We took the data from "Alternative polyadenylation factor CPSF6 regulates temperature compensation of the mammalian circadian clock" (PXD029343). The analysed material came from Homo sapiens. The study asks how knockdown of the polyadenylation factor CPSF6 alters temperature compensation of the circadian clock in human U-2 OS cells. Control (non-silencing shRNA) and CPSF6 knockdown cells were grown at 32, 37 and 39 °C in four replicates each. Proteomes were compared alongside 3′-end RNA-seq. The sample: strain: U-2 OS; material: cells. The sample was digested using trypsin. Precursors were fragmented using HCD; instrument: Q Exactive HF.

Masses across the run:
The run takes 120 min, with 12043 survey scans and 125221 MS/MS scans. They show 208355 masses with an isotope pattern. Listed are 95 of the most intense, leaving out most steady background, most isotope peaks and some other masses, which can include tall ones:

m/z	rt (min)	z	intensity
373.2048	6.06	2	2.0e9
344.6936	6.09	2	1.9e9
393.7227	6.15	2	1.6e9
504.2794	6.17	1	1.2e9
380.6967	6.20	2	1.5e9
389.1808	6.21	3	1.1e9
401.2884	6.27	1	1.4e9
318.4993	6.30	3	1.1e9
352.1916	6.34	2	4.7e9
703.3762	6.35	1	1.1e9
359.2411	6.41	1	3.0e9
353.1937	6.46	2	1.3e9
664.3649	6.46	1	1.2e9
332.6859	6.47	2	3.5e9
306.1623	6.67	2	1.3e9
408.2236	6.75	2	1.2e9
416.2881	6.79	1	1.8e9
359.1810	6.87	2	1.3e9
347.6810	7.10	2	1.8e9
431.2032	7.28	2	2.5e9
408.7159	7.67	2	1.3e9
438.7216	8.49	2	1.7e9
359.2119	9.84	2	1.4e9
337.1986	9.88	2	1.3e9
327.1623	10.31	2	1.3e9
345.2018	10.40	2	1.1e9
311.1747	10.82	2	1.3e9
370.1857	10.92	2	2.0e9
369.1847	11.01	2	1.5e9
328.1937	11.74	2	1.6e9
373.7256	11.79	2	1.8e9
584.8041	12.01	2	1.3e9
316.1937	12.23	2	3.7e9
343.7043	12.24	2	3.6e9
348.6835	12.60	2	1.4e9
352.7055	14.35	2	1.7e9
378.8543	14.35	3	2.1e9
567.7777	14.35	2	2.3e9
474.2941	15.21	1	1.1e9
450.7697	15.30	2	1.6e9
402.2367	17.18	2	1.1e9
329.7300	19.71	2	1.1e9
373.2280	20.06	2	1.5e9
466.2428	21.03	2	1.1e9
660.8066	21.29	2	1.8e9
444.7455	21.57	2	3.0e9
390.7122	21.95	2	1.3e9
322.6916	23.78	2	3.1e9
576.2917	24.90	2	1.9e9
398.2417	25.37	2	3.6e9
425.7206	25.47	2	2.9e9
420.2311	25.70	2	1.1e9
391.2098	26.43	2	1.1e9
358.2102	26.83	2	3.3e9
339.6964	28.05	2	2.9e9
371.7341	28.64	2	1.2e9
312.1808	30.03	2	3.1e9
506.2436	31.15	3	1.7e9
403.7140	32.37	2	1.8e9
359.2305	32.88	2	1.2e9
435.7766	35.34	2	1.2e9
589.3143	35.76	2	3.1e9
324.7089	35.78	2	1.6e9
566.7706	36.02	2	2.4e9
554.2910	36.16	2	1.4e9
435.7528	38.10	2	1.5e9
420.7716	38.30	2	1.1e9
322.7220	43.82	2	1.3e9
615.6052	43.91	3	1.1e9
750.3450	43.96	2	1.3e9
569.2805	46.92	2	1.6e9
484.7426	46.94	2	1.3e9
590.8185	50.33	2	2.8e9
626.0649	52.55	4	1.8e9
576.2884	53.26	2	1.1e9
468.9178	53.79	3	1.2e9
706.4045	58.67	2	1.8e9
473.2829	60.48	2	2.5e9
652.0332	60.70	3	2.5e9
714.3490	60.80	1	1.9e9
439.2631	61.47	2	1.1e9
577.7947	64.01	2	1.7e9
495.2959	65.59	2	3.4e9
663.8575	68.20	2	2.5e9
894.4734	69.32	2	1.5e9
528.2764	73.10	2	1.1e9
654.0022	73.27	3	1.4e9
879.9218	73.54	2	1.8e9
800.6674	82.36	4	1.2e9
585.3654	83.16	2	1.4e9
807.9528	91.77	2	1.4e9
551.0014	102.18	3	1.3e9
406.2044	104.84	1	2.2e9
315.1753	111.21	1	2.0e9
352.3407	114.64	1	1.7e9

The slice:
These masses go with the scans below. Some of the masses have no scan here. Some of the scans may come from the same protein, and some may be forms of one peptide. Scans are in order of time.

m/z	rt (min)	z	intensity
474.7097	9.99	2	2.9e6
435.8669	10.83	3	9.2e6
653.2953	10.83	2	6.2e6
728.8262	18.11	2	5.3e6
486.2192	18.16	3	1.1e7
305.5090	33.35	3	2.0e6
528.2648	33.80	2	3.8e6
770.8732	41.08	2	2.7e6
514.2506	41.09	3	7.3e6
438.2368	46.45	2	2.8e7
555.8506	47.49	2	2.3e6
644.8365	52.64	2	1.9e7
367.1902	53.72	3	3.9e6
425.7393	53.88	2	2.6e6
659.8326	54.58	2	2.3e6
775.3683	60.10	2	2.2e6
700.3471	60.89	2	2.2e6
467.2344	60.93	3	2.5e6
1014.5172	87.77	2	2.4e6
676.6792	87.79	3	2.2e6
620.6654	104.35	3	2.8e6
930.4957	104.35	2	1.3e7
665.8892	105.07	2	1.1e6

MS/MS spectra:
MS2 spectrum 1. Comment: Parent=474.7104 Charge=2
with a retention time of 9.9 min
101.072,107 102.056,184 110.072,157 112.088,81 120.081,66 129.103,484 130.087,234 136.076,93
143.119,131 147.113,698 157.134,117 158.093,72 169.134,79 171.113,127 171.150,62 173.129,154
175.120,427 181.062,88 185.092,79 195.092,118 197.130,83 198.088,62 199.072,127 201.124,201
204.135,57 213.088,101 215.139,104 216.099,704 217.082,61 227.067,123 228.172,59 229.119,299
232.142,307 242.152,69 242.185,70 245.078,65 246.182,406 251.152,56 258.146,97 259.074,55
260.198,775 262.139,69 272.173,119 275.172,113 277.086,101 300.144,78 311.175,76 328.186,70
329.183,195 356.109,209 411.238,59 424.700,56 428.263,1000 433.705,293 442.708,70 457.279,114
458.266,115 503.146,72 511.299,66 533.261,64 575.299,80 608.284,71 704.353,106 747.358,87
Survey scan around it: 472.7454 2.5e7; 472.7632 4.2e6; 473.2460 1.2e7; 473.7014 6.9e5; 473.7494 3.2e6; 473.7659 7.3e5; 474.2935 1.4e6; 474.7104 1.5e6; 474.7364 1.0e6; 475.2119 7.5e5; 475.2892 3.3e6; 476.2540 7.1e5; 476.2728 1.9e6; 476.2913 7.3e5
Ions assigned:
428.263 → y4
175.120 → y1
232.142 → y2
356.109 → b3-H2O
102.056 → a1
227.067 → b2-H2O
112.088 → imm. R-NH3
575.299 → y5
158.093 → y1-NH3
503.146 → b4-H2O
442.708 → prec-CH4SO 2+
511.299 → y5-CH4SO
245.078 → b2
217.082 → a2
411.238 → y4-NH3
Peptide call: EDEM(ox)PVGR [confident, 99%]
Protein: Receptor-type tyrosine-protein phosphatase F (PTPRF, P10586)

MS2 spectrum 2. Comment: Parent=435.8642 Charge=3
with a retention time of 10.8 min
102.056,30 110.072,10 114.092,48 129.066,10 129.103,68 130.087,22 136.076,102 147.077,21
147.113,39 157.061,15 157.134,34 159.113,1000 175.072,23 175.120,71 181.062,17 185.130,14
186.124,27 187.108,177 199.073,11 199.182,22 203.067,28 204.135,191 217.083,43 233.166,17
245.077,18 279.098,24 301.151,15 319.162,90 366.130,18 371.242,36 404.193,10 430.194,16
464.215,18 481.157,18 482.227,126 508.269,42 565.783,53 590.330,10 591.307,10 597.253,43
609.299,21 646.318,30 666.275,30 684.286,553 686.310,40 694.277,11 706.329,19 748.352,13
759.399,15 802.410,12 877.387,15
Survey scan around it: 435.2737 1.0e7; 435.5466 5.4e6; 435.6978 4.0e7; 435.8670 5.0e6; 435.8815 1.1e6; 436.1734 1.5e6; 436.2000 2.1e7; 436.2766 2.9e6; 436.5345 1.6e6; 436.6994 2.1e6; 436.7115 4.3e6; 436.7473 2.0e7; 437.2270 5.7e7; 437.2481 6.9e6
Ions assigned:
129.103 → y1-H2O
217.083 → a2
147.113 → y1
371.242 → y3-H2O
102.056 → imm. E
130.087 → y1-NH3
245.077 → b2
430.194 → prec-NH3 3+
877.387 → y7
748.352 → y6
Peptide call: DEALEDEDNKK [fairly confident, 90%]
Protein: Eukaryotic translation initiation factor 2 subunit 2 (EIF2S2, P20042)
Probable second peptide in the scan: SVSDYDGK/2 at m/z 435.70, with b2 187.108, y2 204.135, y3 319.162, y4 482.227, y5 597.253, y6 684.286

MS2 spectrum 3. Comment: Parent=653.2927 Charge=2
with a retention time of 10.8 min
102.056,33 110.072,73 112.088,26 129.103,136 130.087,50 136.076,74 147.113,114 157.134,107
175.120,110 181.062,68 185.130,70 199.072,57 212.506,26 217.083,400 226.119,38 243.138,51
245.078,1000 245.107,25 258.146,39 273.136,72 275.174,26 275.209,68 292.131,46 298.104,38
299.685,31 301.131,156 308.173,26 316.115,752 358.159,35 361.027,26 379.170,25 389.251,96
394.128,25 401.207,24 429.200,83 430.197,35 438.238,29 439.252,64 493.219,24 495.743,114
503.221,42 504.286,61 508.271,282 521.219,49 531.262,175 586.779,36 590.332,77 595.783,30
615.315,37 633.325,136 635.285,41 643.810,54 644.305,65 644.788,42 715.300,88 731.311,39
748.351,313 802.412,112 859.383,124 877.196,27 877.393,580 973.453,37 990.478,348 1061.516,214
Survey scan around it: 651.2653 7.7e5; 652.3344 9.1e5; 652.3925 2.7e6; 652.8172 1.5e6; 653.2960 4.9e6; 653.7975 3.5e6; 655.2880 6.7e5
The same neutral mass as scan 2, in a different charge state and at about the same time. Shared peaks include scan 2's b2, y1, y6 and y7.
Ions assigned:
245.078 → b2
316.115 → b3
877.393 → y7
217.083 → a2
990.478 → y8
748.351 → y6
1061.516 → y9
531.262 → y9 2+
633.325 → y5
129.103 → y1-H2O
859.383 → y7-H2O
147.113 → y1
495.743 → y8 2+
157.134 → internal AL-CO
389.251 → y3
429.200 → b4
185.130 → internal AL
275.209 → y2
130.087 → y1-NH3
644.788 → prec-NH3 2+
298.104 → b3-H2O
615.315 → y5-H2O
973.453 → y8-NH3
586.779 → y10-H2O 2+
430.197 → y7-H2O 2+
102.056 → imm. E
595.783 → y10 2+
401.207 → a4
Peptide call: DEALEDEDNKK [fairly confident, 90%]
Protein: Eukaryotic translation initiation factor 2 subunit 2 (EIF2S2, P20042)

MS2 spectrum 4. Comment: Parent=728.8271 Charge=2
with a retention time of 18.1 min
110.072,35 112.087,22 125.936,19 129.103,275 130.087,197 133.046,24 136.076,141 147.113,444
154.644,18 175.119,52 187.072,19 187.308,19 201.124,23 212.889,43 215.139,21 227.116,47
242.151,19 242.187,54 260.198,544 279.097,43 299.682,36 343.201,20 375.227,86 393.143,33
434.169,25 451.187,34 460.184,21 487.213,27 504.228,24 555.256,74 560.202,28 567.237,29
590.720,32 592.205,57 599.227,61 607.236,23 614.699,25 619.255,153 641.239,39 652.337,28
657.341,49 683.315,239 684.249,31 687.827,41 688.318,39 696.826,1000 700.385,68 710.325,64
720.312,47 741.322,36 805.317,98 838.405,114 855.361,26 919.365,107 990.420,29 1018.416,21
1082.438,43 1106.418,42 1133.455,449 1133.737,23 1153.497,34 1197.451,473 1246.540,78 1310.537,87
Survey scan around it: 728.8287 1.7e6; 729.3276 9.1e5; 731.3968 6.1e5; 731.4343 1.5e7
Ions assigned:
696.826 → prec-CH4SO 2+
260.198 → y2
1197.451 → b10
1133.455 → b10-CH4SO
147.113 → y1
129.103 → y1-H2O
130.087 → y1-NH3
619.255 → b5
136.076 → imm. Y
838.405 → y7
919.365 → b8
805.317 → b7
1310.537 → b11
375.227 → y3
1246.540 → b11-CH4SO
555.256 → b5-CH4SO
599.227 → b10 2+
242.187 → y2-H2O
720.312 → prec-NH3 2+
279.097 → internal YD
1082.438 → b9
741.322 → b7-CH4SO
1153.497 → y10
393.143 → internal NYD
590.720 → b10-NH3 2+
652.337 → y5
855.361 → b8-CH4SO
504.228 → b4
112.087 → imm. R-NH3
460.184 → b8 2+
187.072 → internal GE
Peptide call: M(ox)RAEDGENYDIK [confident, 99%]
Protein: Tubulin-specific chaperone A (TBCA, O75347)

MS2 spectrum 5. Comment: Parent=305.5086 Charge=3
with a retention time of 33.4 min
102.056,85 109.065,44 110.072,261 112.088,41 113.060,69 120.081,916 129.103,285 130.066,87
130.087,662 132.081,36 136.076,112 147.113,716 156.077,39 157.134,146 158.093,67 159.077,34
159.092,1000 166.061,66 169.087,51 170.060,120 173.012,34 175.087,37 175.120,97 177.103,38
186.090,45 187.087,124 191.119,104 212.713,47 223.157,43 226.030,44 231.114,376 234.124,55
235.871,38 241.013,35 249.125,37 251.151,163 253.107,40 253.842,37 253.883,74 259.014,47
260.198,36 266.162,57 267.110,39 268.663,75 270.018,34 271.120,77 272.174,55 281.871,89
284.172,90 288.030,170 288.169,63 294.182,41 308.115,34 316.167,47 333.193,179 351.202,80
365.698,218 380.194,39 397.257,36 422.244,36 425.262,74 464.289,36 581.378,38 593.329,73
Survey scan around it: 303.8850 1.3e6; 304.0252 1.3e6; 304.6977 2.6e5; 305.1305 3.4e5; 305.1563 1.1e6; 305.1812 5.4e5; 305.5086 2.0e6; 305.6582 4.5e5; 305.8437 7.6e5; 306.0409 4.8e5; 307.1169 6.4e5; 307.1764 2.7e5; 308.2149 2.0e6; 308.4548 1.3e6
Ions assigned:
120.081 → imm. F
147.113 → y1
130.087 → y1-NH3
129.103 → y1-H2O
110.072 → imm. H
365.698 → y6 2+
333.193 → y3-H2O
157.134 → a2
102.056 → imm. E
351.202 → y3
593.329 → y5
294.182 → y2
380.194 → internal LHE
464.289 → y4
422.244 → y7 2+
Peptide call: ALHELGFK [confident, 99%]
Protein: Ubiquitin carboxyl-terminal hydrolase 34 (USP34, Q70CQ2)

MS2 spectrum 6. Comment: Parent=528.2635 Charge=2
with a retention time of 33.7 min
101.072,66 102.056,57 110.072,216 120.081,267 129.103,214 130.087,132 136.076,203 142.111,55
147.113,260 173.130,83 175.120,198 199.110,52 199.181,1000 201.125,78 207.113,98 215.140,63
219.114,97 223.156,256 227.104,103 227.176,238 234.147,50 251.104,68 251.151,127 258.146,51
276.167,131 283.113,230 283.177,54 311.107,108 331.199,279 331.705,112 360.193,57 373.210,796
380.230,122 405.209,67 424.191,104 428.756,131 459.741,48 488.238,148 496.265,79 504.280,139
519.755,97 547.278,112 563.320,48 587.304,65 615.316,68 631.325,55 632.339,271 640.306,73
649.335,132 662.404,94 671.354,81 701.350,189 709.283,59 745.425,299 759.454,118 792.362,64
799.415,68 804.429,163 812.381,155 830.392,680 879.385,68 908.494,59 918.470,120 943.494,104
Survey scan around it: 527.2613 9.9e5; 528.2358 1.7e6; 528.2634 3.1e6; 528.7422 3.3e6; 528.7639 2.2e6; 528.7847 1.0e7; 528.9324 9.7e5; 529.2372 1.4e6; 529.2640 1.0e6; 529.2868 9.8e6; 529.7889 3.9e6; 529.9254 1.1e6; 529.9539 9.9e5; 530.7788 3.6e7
Ions assigned:
373.210 → y6 2+
745.425 → y6
632.339 → y5
283.113 → a2
136.076 → imm. Y
175.120 → y1
504.280 → y4
276.167 → y2
311.107 → b2
424.191 → b3
519.755 → prec-NH3 2+
496.265 → prec-CH4SO 2+
615.316 → y5-NH3
405.209 → y3
101.072 → imm. Q
908.494 → y7
102.056 → imm. E
360.193 → b3-CH4SO
Peptide call: M(ox)YLQVETR [confident, 99%]
Protein: Cytochrome b-245 chaperone 1 (CYBC1, Q9BQA9)

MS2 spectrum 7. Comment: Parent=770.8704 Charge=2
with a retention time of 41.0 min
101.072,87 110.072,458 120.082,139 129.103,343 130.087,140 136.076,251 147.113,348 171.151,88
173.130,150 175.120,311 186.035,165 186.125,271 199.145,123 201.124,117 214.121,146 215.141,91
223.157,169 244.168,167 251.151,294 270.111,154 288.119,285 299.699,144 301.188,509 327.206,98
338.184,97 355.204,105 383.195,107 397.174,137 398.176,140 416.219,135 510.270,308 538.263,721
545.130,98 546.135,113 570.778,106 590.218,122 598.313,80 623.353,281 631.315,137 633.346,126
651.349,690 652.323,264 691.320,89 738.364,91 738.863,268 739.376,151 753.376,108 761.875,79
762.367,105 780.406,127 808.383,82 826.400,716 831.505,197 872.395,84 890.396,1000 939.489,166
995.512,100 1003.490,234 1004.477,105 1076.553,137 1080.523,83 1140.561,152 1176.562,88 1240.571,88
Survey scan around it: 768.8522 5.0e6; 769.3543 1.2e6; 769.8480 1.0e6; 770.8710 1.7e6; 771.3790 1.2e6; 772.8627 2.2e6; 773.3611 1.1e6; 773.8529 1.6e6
Ions assigned:
890.396 → y8
538.263 → b5
826.400 → y8-CH4SO
651.349 → b6
301.188 → y3
110.072 → imm. H
147.113 → y1
129.103 → y1-H2O
510.270 → a5
251.151 → internal IH
288.119 → b3
623.353 → a6
1003.490 → y9
223.157 → internal IH-CO
244.168 → y2
939.489 → y9-CH4SO
270.111 → b3-H2O
130.087 → y1-NH3
397.174 → y7 2+
416.219 → y4
633.346 → b6-H2O
590.218 → internal PTM(ox)EN(deam)
383.195 → b4-H2O
570.778 → y10 2+
762.367 → prec-NH3 2+
215.141 → internal TI
1240.571 → b11
1176.562 → b11-CH4SO
872.395 → y8-H2O
761.875 → prec-H2O 2+
Peptide call: GETIHIPTM(ox)EN(deam)GPK [confident, 98%]
Protein: Branched-chain-amino-acid aminotransferase, cytosolic (BCAT1, P54687)

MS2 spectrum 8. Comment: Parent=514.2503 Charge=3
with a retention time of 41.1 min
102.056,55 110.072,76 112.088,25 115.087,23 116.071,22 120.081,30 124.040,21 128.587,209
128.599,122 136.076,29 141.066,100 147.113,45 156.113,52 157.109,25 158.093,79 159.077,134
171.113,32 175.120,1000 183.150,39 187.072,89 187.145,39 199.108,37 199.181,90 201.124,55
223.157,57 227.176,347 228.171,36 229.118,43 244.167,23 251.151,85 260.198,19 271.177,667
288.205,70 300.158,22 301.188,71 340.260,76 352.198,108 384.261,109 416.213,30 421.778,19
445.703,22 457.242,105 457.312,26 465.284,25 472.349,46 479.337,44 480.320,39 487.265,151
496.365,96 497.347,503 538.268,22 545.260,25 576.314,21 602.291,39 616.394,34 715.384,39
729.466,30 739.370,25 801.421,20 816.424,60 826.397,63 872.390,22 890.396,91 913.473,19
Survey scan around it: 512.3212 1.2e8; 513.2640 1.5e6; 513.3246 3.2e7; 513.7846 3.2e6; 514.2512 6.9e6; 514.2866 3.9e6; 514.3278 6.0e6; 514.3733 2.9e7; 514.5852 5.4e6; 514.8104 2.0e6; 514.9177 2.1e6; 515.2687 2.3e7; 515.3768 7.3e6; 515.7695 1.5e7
Same neutral mass as scan 7, in a different charge state and at about the same time. The peaks in common include that scan's b5, y1, y2, y3, y4 and y8.
Ions assigned:
159.077 → a2
890.396 → y8
187.072 → b2
110.072 → imm. H
301.188 → y3
826.397 → y8-CH4SO
102.056 → imm. E
147.113 → y1
416.213 → y4
545.260 → y5
244.167 → y2
538.268 → b5
872.390 → y8-H2O
445.703 → y8 2+
Peptide call: GETIHIPTM(ox)EN(deam)GPK [fairly confident, 85%] / another sequence or form [doubtful, 15%]
Protein: Branched-chain-amino-acid aminotransferase, cytosolic (BCAT1, P54687)

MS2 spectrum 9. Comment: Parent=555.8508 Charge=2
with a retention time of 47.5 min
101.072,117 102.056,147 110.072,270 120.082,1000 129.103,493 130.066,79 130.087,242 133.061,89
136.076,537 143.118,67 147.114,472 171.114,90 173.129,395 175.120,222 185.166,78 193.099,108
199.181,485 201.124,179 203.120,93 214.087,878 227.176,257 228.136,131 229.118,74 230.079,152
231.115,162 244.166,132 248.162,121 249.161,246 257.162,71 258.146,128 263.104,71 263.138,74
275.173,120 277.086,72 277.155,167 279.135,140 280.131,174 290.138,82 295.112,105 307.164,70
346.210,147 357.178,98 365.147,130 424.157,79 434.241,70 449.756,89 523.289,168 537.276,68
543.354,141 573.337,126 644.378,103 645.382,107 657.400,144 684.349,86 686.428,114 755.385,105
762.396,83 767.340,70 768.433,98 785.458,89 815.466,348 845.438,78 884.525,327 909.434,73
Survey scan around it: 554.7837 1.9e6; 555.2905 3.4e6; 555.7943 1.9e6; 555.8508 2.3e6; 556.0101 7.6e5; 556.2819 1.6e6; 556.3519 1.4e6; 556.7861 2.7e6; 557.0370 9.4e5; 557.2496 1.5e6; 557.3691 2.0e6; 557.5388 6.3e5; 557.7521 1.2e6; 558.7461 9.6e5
Ions assigned:
129.103 → y1-H2O
199.181 → a2
147.114 → y1
884.525 → y8
227.176 → b2
130.087 → y1-NH3
657.400 → y6
543.354 → y5
248.162 → y2
101.072 → imm. Q
768.433 → y7-NH3
785.458 → y7
Peptide call: LIVQNPVVTK [confident, 99%]
Protein: Ubiquitin carboxyl-terminal hydrolase 34 (USP34, Q70CQ2)
Probable second peptide in the scan: FM(ox)ELNLAQK/2 at m/z 555.29, with y2 275.173, b2 295.112, y3 346.210, b3 424.157, y5 573.337, y6 686.428, y7 815.466

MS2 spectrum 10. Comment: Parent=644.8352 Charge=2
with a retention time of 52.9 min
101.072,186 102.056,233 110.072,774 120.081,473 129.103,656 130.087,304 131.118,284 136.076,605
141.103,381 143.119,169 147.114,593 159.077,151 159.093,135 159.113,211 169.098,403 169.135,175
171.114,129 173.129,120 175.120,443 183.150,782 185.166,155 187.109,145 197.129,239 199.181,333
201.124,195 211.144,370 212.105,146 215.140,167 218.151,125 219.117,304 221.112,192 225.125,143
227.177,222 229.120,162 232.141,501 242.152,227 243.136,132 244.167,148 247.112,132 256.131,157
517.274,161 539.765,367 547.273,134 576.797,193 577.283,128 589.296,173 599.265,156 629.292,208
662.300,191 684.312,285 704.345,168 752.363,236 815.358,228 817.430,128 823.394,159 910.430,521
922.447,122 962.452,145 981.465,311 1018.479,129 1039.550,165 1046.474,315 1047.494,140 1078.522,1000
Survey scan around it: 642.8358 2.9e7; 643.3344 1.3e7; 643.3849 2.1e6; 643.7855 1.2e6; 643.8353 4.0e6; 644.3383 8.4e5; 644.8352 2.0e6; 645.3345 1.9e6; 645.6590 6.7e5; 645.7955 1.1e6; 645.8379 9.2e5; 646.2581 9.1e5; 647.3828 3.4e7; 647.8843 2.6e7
Ions assigned:
1078.522 → y10
183.150 → a2
136.076 → imm. Y
910.430 → y8
232.141 → y2
175.120 → y1
211.144 → b2
539.765 → y10 2+
981.465 → y9
752.363 → y6
102.056 → imm. E
589.296 → y5
823.394 → y7
256.131 → internal PAS
Peptide call: PLPASAYIEDGR [confident, 99%]
Protein: Receptor-type tyrosine-protein phosphatase F (PTPRF, P10586)

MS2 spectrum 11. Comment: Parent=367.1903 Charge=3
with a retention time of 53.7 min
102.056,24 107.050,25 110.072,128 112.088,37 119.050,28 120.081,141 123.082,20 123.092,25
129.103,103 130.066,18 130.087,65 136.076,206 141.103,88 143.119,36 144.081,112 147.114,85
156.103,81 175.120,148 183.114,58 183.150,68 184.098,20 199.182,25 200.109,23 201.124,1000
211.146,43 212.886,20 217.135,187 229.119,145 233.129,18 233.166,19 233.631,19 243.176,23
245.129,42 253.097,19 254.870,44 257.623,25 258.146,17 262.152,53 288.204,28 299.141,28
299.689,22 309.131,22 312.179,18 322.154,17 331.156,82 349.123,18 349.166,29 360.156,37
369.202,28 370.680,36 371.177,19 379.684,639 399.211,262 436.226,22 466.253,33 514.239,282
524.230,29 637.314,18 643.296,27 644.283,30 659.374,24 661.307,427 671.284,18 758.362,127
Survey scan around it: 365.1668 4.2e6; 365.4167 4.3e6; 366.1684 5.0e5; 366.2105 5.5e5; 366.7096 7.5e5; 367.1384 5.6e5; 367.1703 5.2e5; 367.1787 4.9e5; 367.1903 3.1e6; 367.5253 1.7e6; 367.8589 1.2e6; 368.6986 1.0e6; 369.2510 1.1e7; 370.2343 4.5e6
Ions assigned:
201.124 → a2
379.684 → y6 2+
661.307 → y5
514.239 → y4
399.211 → y3
217.135 → internal PF-CO
175.120 → y1
229.119 → b2
120.081 → imm. F
110.072 → imm. H
758.362 → y6
331.156 → y5 2+
183.150 → internal LP-CO
262.152 → y2
211.146 → internal LP
245.129 → internal PF
112.088 → imm. R-NH3
360.156 → internal PFD
370.680 → y6-H2O 2+
644.283 → y5-NH3
643.296 → y5-H2O
257.623 → y4 2+
200.109 → y3 2+
436.226 → y7 2+
322.154 → y5-H2O 2+
Peptide call: DILPFDHSR [confident, 99%]
Protein: Tyrosine-protein phosphatase non-receptor type 12 (PTPN12, Q05209)

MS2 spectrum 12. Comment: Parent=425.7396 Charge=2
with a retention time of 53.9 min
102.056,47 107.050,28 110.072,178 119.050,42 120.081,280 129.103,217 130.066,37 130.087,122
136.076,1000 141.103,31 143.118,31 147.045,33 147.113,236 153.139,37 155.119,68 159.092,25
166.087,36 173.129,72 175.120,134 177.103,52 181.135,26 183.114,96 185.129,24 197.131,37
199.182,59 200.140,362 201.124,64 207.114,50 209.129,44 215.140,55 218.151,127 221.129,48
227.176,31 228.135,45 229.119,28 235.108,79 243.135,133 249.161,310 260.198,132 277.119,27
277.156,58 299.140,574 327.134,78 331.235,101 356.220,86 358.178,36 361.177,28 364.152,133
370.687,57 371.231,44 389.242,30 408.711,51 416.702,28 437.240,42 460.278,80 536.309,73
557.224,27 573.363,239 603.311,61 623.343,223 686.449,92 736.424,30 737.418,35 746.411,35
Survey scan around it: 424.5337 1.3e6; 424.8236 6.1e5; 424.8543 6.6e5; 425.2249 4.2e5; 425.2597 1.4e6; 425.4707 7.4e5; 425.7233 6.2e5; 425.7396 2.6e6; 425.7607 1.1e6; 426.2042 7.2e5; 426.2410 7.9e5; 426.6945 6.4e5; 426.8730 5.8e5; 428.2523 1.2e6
Ions assigned:
200.140 → a2
120.081 → imm. F
147.113 → y1
623.343 → y5
129.103 → y1-H2O
364.152 → internal SFE
260.198 → y2
130.087 → y1-NH3
536.309 → y4
102.056 → imm. E
228.135 → b2
371.231 → y3-H2O
389.242 → y3
736.424 → y6
Peptide call: NLSFEIK [confident, 99%]
Protein: Tyrosine-protein phosphatase non-receptor type 12 (PTPN12, Q05209)

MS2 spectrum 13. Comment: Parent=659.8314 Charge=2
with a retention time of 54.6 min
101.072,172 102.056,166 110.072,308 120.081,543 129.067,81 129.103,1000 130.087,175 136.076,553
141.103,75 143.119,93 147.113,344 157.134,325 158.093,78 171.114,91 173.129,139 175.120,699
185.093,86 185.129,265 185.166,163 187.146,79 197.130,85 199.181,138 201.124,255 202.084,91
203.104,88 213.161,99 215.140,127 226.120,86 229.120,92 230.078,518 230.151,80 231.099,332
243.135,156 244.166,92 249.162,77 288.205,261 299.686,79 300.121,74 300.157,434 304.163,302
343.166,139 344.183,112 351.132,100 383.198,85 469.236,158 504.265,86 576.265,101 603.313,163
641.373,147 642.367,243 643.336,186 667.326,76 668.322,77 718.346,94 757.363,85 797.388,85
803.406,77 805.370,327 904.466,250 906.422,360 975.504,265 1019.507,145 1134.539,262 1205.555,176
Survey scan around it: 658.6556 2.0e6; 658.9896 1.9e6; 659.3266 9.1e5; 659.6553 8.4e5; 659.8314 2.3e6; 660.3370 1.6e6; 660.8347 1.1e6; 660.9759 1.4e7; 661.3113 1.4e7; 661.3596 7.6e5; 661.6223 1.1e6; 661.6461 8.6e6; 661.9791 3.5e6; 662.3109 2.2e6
Ions assigned:
175.120 → y1
300.157 → b3
906.422 → y8
805.370 → y7
157.134 → a2
304.163 → y2
185.129 → b2
1134.539 → y10
102.056 → imm. E
603.313 → y5
1019.507 → y9
718.346 → y6
158.093 → y1-NH3
Peptide call: IADLTSDLADER [confident, 99%]
Protein: Unconventional myosin-XVIIIb (MYO18B, Q8IUG5)

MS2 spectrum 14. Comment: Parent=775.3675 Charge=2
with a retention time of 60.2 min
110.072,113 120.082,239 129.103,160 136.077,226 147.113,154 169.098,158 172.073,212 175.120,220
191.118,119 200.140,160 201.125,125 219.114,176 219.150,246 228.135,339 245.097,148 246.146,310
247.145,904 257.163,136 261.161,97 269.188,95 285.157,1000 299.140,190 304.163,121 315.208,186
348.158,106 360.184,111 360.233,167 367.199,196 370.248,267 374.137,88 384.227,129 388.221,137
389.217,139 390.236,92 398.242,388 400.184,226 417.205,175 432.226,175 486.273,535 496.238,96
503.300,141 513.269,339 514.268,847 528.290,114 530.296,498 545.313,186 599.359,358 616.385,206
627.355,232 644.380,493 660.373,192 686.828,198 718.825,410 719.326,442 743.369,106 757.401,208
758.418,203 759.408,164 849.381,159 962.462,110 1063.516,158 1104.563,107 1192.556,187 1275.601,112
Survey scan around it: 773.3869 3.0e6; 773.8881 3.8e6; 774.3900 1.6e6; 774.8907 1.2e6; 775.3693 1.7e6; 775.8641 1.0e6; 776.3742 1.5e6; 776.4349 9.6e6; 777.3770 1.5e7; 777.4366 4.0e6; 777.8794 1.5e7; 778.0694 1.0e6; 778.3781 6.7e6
Ions assigned:
719.326 → y11 2+ isotope
718.825 → y11 2+
175.120 → y1
686.828 → y11-CH4SO 2+
1192.556 → y9
849.381 → y6
1063.516 → y8
304.163 → y2
962.462 → y7
743.369 → prec-CH4SO 2+
Peptide call: IPM(ox)ETLETWEER [fairly confident, 90%]
Protein: R3H domain-containing protein 4 (R3HDM4, Q96D70)

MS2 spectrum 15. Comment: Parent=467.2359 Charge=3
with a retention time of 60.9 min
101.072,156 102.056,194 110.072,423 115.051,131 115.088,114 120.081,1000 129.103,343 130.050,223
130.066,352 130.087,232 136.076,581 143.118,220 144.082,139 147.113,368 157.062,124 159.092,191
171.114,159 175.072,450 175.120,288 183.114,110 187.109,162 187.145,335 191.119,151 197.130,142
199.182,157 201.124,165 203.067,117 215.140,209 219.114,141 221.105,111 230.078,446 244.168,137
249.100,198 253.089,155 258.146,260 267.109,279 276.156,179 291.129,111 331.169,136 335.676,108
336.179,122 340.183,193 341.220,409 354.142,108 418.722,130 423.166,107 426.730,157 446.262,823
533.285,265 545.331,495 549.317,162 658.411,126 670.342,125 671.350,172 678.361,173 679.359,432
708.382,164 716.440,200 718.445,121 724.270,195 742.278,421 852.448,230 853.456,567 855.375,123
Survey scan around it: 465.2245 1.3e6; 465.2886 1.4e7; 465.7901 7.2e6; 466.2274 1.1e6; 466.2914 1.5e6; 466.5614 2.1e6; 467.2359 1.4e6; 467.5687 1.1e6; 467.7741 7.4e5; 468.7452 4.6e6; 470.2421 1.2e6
Ions assigned:
446.262 → y4
545.331 → y5
110.072 → imm. H
742.278 → b6
147.113 → y1
129.103 → y1-H2O
267.109 → b2
258.146 → y2-H2O
130.087 → y1-NH3
249.100 → b2-H2O
724.270 → b6-H2O
102.056 → a1
159.092 → imm. W
276.156 → y2
658.411 → y6
354.142 → b3
423.166 → b4-H2O
Peptide call: EHSSWDLVGLEK [confident, 99%]
Protein: Receptor-type tyrosine-protein phosphatase F (PTPRF, P10586)

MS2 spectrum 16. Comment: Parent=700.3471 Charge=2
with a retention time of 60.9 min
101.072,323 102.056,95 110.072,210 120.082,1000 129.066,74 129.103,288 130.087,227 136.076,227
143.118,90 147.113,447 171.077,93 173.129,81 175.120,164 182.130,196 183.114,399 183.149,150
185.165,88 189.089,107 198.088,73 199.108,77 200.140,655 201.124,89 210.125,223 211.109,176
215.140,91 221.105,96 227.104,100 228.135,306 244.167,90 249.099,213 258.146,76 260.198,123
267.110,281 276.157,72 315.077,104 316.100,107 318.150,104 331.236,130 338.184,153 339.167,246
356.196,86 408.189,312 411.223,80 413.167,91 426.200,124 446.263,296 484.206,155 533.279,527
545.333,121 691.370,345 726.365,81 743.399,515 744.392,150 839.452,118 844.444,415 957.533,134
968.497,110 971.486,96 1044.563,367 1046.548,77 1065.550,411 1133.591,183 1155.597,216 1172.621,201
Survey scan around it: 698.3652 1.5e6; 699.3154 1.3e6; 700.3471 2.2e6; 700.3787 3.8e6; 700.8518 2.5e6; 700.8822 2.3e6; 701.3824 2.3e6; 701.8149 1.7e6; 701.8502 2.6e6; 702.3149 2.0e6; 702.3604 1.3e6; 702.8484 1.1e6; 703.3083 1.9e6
The same neutral mass as scan 15, at another charge and at about the same time. The peaks in common include that scan's b2, y1, y2, y4 and y5.
Ions assigned:
147.113 → y1
446.263 → y4
129.103 → y1-H2O
267.110 → b2
130.087 → y1-NH3
249.099 → b2-H2O
110.072 → imm. H
1133.591 → y10
545.333 → y5
102.056 → a1
1046.548 → y9
258.146 → y2-H2O
276.157 → y2
Peptide call: EHSSWDLVGLEK [confident, 99%]
Protein: Receptor-type tyrosine-protein phosphatase F (PTPRF, P10586)
Probable second peptide in the scan: TSFPEDTVITYK/2 at m/z 700.85, with b2 189.089, y3 411.223, y7 839.452, y8 968.497, y9 1065.550

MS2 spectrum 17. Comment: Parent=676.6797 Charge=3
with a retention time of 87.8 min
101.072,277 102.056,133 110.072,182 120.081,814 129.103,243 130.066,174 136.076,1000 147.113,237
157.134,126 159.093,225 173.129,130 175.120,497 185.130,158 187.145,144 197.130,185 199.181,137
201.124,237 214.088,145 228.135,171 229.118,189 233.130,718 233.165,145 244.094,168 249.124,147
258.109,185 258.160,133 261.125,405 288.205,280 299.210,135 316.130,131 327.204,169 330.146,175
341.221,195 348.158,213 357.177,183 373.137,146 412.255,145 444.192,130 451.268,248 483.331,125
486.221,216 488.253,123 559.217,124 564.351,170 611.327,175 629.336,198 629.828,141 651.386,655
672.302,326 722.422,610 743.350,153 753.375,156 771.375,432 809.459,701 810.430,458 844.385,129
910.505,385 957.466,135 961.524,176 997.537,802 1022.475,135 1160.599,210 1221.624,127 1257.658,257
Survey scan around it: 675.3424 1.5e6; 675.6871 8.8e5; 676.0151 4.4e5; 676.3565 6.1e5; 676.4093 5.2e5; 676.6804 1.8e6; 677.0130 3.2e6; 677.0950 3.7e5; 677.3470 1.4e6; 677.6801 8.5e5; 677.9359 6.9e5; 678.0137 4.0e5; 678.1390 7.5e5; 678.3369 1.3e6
Ions assigned:
136.076 → imm. Y
997.537 → y9
233.130 → internal PY-CO
809.459 → y7
651.386 → y5
722.422 → y6
175.120 → y1
771.375 → b6
261.125 → internal PY
910.505 → y8
672.302 → b5
288.205 → y2
101.072 → imm. Q
1257.658 → y11
451.268 → y3
201.124 → a2
159.093 → imm. W
486.221 → b4
348.158 → internal PYS
1160.599 → y10
629.336 → y11 2+
229.118 → b2
197.130 → internal VP
258.109 → internal QE
357.177 → b3
330.146 → internal PYS-H2O
564.351 → y4
244.094 → internal DQ
373.137 → internal DQE
102.056 → imm. E
316.130 → internal EW
444.192 → internal QEW
559.217 → internal DQEW
Peptide call: LDQEWVPYSTSASLYIR [confident, 99%]
Protein: Branched-chain-amino-acid aminotransferase, cytosolic (BCAT1, P54687)

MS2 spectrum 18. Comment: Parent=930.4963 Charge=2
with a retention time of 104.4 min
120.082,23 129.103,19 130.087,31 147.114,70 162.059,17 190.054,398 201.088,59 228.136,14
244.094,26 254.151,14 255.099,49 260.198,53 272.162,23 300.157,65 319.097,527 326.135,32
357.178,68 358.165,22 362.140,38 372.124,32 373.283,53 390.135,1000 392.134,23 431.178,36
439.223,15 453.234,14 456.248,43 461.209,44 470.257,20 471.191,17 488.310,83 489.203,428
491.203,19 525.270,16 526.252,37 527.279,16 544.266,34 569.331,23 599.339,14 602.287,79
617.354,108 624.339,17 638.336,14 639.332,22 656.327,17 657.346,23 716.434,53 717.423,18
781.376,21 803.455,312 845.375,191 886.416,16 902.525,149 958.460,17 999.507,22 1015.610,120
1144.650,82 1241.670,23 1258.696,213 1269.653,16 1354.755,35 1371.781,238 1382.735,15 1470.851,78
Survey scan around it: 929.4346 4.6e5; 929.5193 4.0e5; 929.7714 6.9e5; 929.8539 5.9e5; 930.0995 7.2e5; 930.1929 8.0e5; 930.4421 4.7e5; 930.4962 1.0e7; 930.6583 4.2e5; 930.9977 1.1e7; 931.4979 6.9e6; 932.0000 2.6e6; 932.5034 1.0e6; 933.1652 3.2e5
Ions assigned:
390.135 → b3
319.097 → b2
489.203 → b4
190.054 → b1
803.455 → y7
1371.781 → y12
1258.696 → y11
845.375 → b7
902.525 → y8
1015.610 → y9
617.354 → y5
488.310 → y4
1144.650 → y10
602.287 → b5
1470.851 → y13
147.114 → y1
357.178 → internal LNE
300.157 → internal EAV
201.088 → internal EA
260.198 → y2
373.283 → y3
255.099 → b2-CH4SO
461.209 → a4
456.248 → internal VLNE
362.140 → a3
431.178 → internal SVED
1354.755 → y12-NH3
326.135 → b3-CH4SO
372.124 → b3-H2O
130.087 → y1-NH3
244.094 → internal NE
1241.670 → y11-NH3
358.165 → internal EDL
781.376 → b7-CH4SO
129.103 → y1-H2O
958.460 → b8
471.191 → b4-H2O
162.059 → a1
228.136 → internal LN
599.339 → y5-H2O
Peptide call: (ac)-M(ox)EAVLNELVSVEDLLK [confident, 99%]
Protein: Mitochondrial fission 1 protein (FIS1, Q9Y3D6)

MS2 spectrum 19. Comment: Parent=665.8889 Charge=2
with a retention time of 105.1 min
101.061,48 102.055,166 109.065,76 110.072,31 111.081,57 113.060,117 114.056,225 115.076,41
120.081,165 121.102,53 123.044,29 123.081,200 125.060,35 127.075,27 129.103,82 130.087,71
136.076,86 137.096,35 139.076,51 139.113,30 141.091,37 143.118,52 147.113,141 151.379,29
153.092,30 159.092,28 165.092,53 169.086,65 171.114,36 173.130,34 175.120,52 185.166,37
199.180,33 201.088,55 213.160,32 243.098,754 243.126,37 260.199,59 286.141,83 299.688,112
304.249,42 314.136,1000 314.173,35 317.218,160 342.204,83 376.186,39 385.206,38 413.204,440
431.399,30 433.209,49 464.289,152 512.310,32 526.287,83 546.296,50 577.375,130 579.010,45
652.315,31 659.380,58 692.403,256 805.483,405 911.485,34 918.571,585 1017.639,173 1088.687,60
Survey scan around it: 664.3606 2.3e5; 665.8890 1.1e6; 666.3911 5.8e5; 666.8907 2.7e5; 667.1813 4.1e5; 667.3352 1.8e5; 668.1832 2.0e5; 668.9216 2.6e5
Ions assigned:
314.136 → b3
243.098 → b2
918.571 → y8
413.204 → b4
805.483 → y7
692.403 → y6
114.056 → b1
1017.639 → y9
102.055 → imm. E
120.081 → imm. F
317.218 → y3
464.289 → y4
147.113 → y1
577.375 → y5
342.204 → internal LID
526.287 → b5
286.141 → a3
129.103 → y1-H2O
130.087 → y1-NH3
1088.687 → y10
260.199 → y2
201.088 → internal EA
143.118 → internal AV-CO
433.209 → internal DLFG
376.186 → internal DLF
185.166 → internal VL-CO
171.114 → internal AV
213.160 → internal VL
Peptide call: (ac)-AEAVLIDLFGLK [confident, 99%]
Protein: Purine nucleoside phosphorylase LACC1 (LACC1, Q8IV20)

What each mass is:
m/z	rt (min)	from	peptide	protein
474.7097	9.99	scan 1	EDEM(ox)PVGR	PTPRF
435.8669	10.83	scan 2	DEALEDEDNKK	EIF2S2
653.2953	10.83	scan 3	DEALEDEDNKK	EIF2S2
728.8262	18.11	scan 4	M(ox)RAEDGENYDIK	TBCA
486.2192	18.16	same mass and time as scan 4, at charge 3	M(ox)RAEDGENYDIK	TBCA
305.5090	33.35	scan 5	ALHELGFK	USP34
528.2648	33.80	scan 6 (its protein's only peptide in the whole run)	M(ox)YLQVETR	CYBC1 (rests on one peptide)
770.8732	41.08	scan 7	GETIHIPTM(ox)EN(deam)GPK	BCAT1
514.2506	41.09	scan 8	GETIHIPTM(ox)EN(deam)GPK	BCAT1
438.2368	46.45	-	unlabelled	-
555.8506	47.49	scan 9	LIVQNPVVTK	USP34
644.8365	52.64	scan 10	PLPASAYIEDGR	PTPRF
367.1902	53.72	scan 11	DILPFDHSR	PTPN12
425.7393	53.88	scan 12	NLSFEIK	PTPN12
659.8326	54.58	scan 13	IADLTSDLADER	MYO18B
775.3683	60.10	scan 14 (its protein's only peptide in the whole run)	IPM(ox)ETLETWEER	R3HDM4 (rests on one peptide)
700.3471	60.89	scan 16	EHSSWDLVGLEK	PTPRF
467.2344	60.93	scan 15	EHSSWDLVGLEK	PTPRF
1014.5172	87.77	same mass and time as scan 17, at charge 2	LDQEWVPYSTSASLYIR	BCAT1
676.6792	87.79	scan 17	LDQEWVPYSTSASLYIR	BCAT1
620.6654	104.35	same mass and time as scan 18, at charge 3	(ac)-M(ox)EAVLNELVSVEDLLK	FIS1
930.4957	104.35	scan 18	(ac)-M(ox)EAVLNELVSVEDLLK	FIS1
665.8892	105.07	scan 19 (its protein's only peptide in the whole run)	(ac)-AEAVLIDLFGLK	LACC1 (rests on one peptide)

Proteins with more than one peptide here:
- Scans 1, 10, 15 and 16: 3 peptides of Receptor-type tyrosine-protein phosphatase F (PTPRF, P10586). These scans cover residues 275-282, 665-676 and 1104-1115 of its 1907 residues.
- Scans 5 and 9: 2 peptides of Ubiquitin carboxyl-terminal hydrolase 34 (USP34, Q70CQ2). These scans cover residues 1296-1303 and 2818-2827 of its 3546 residues.
- Scans 7, 8 and 17: 2 peptides of Branched-chain-amino-acid aminotransferase, cytosolic (BCAT1, P54687). These scans cover residues 147-163 and 347-360 of its 386 residues.
- Scans 11 and 12: 2 peptides of Tyrosine-protein phosphatase non-receptor type 12 (PTPN12, Q05209). These scans cover residues 66-74 and 433-439 of its 780 residues.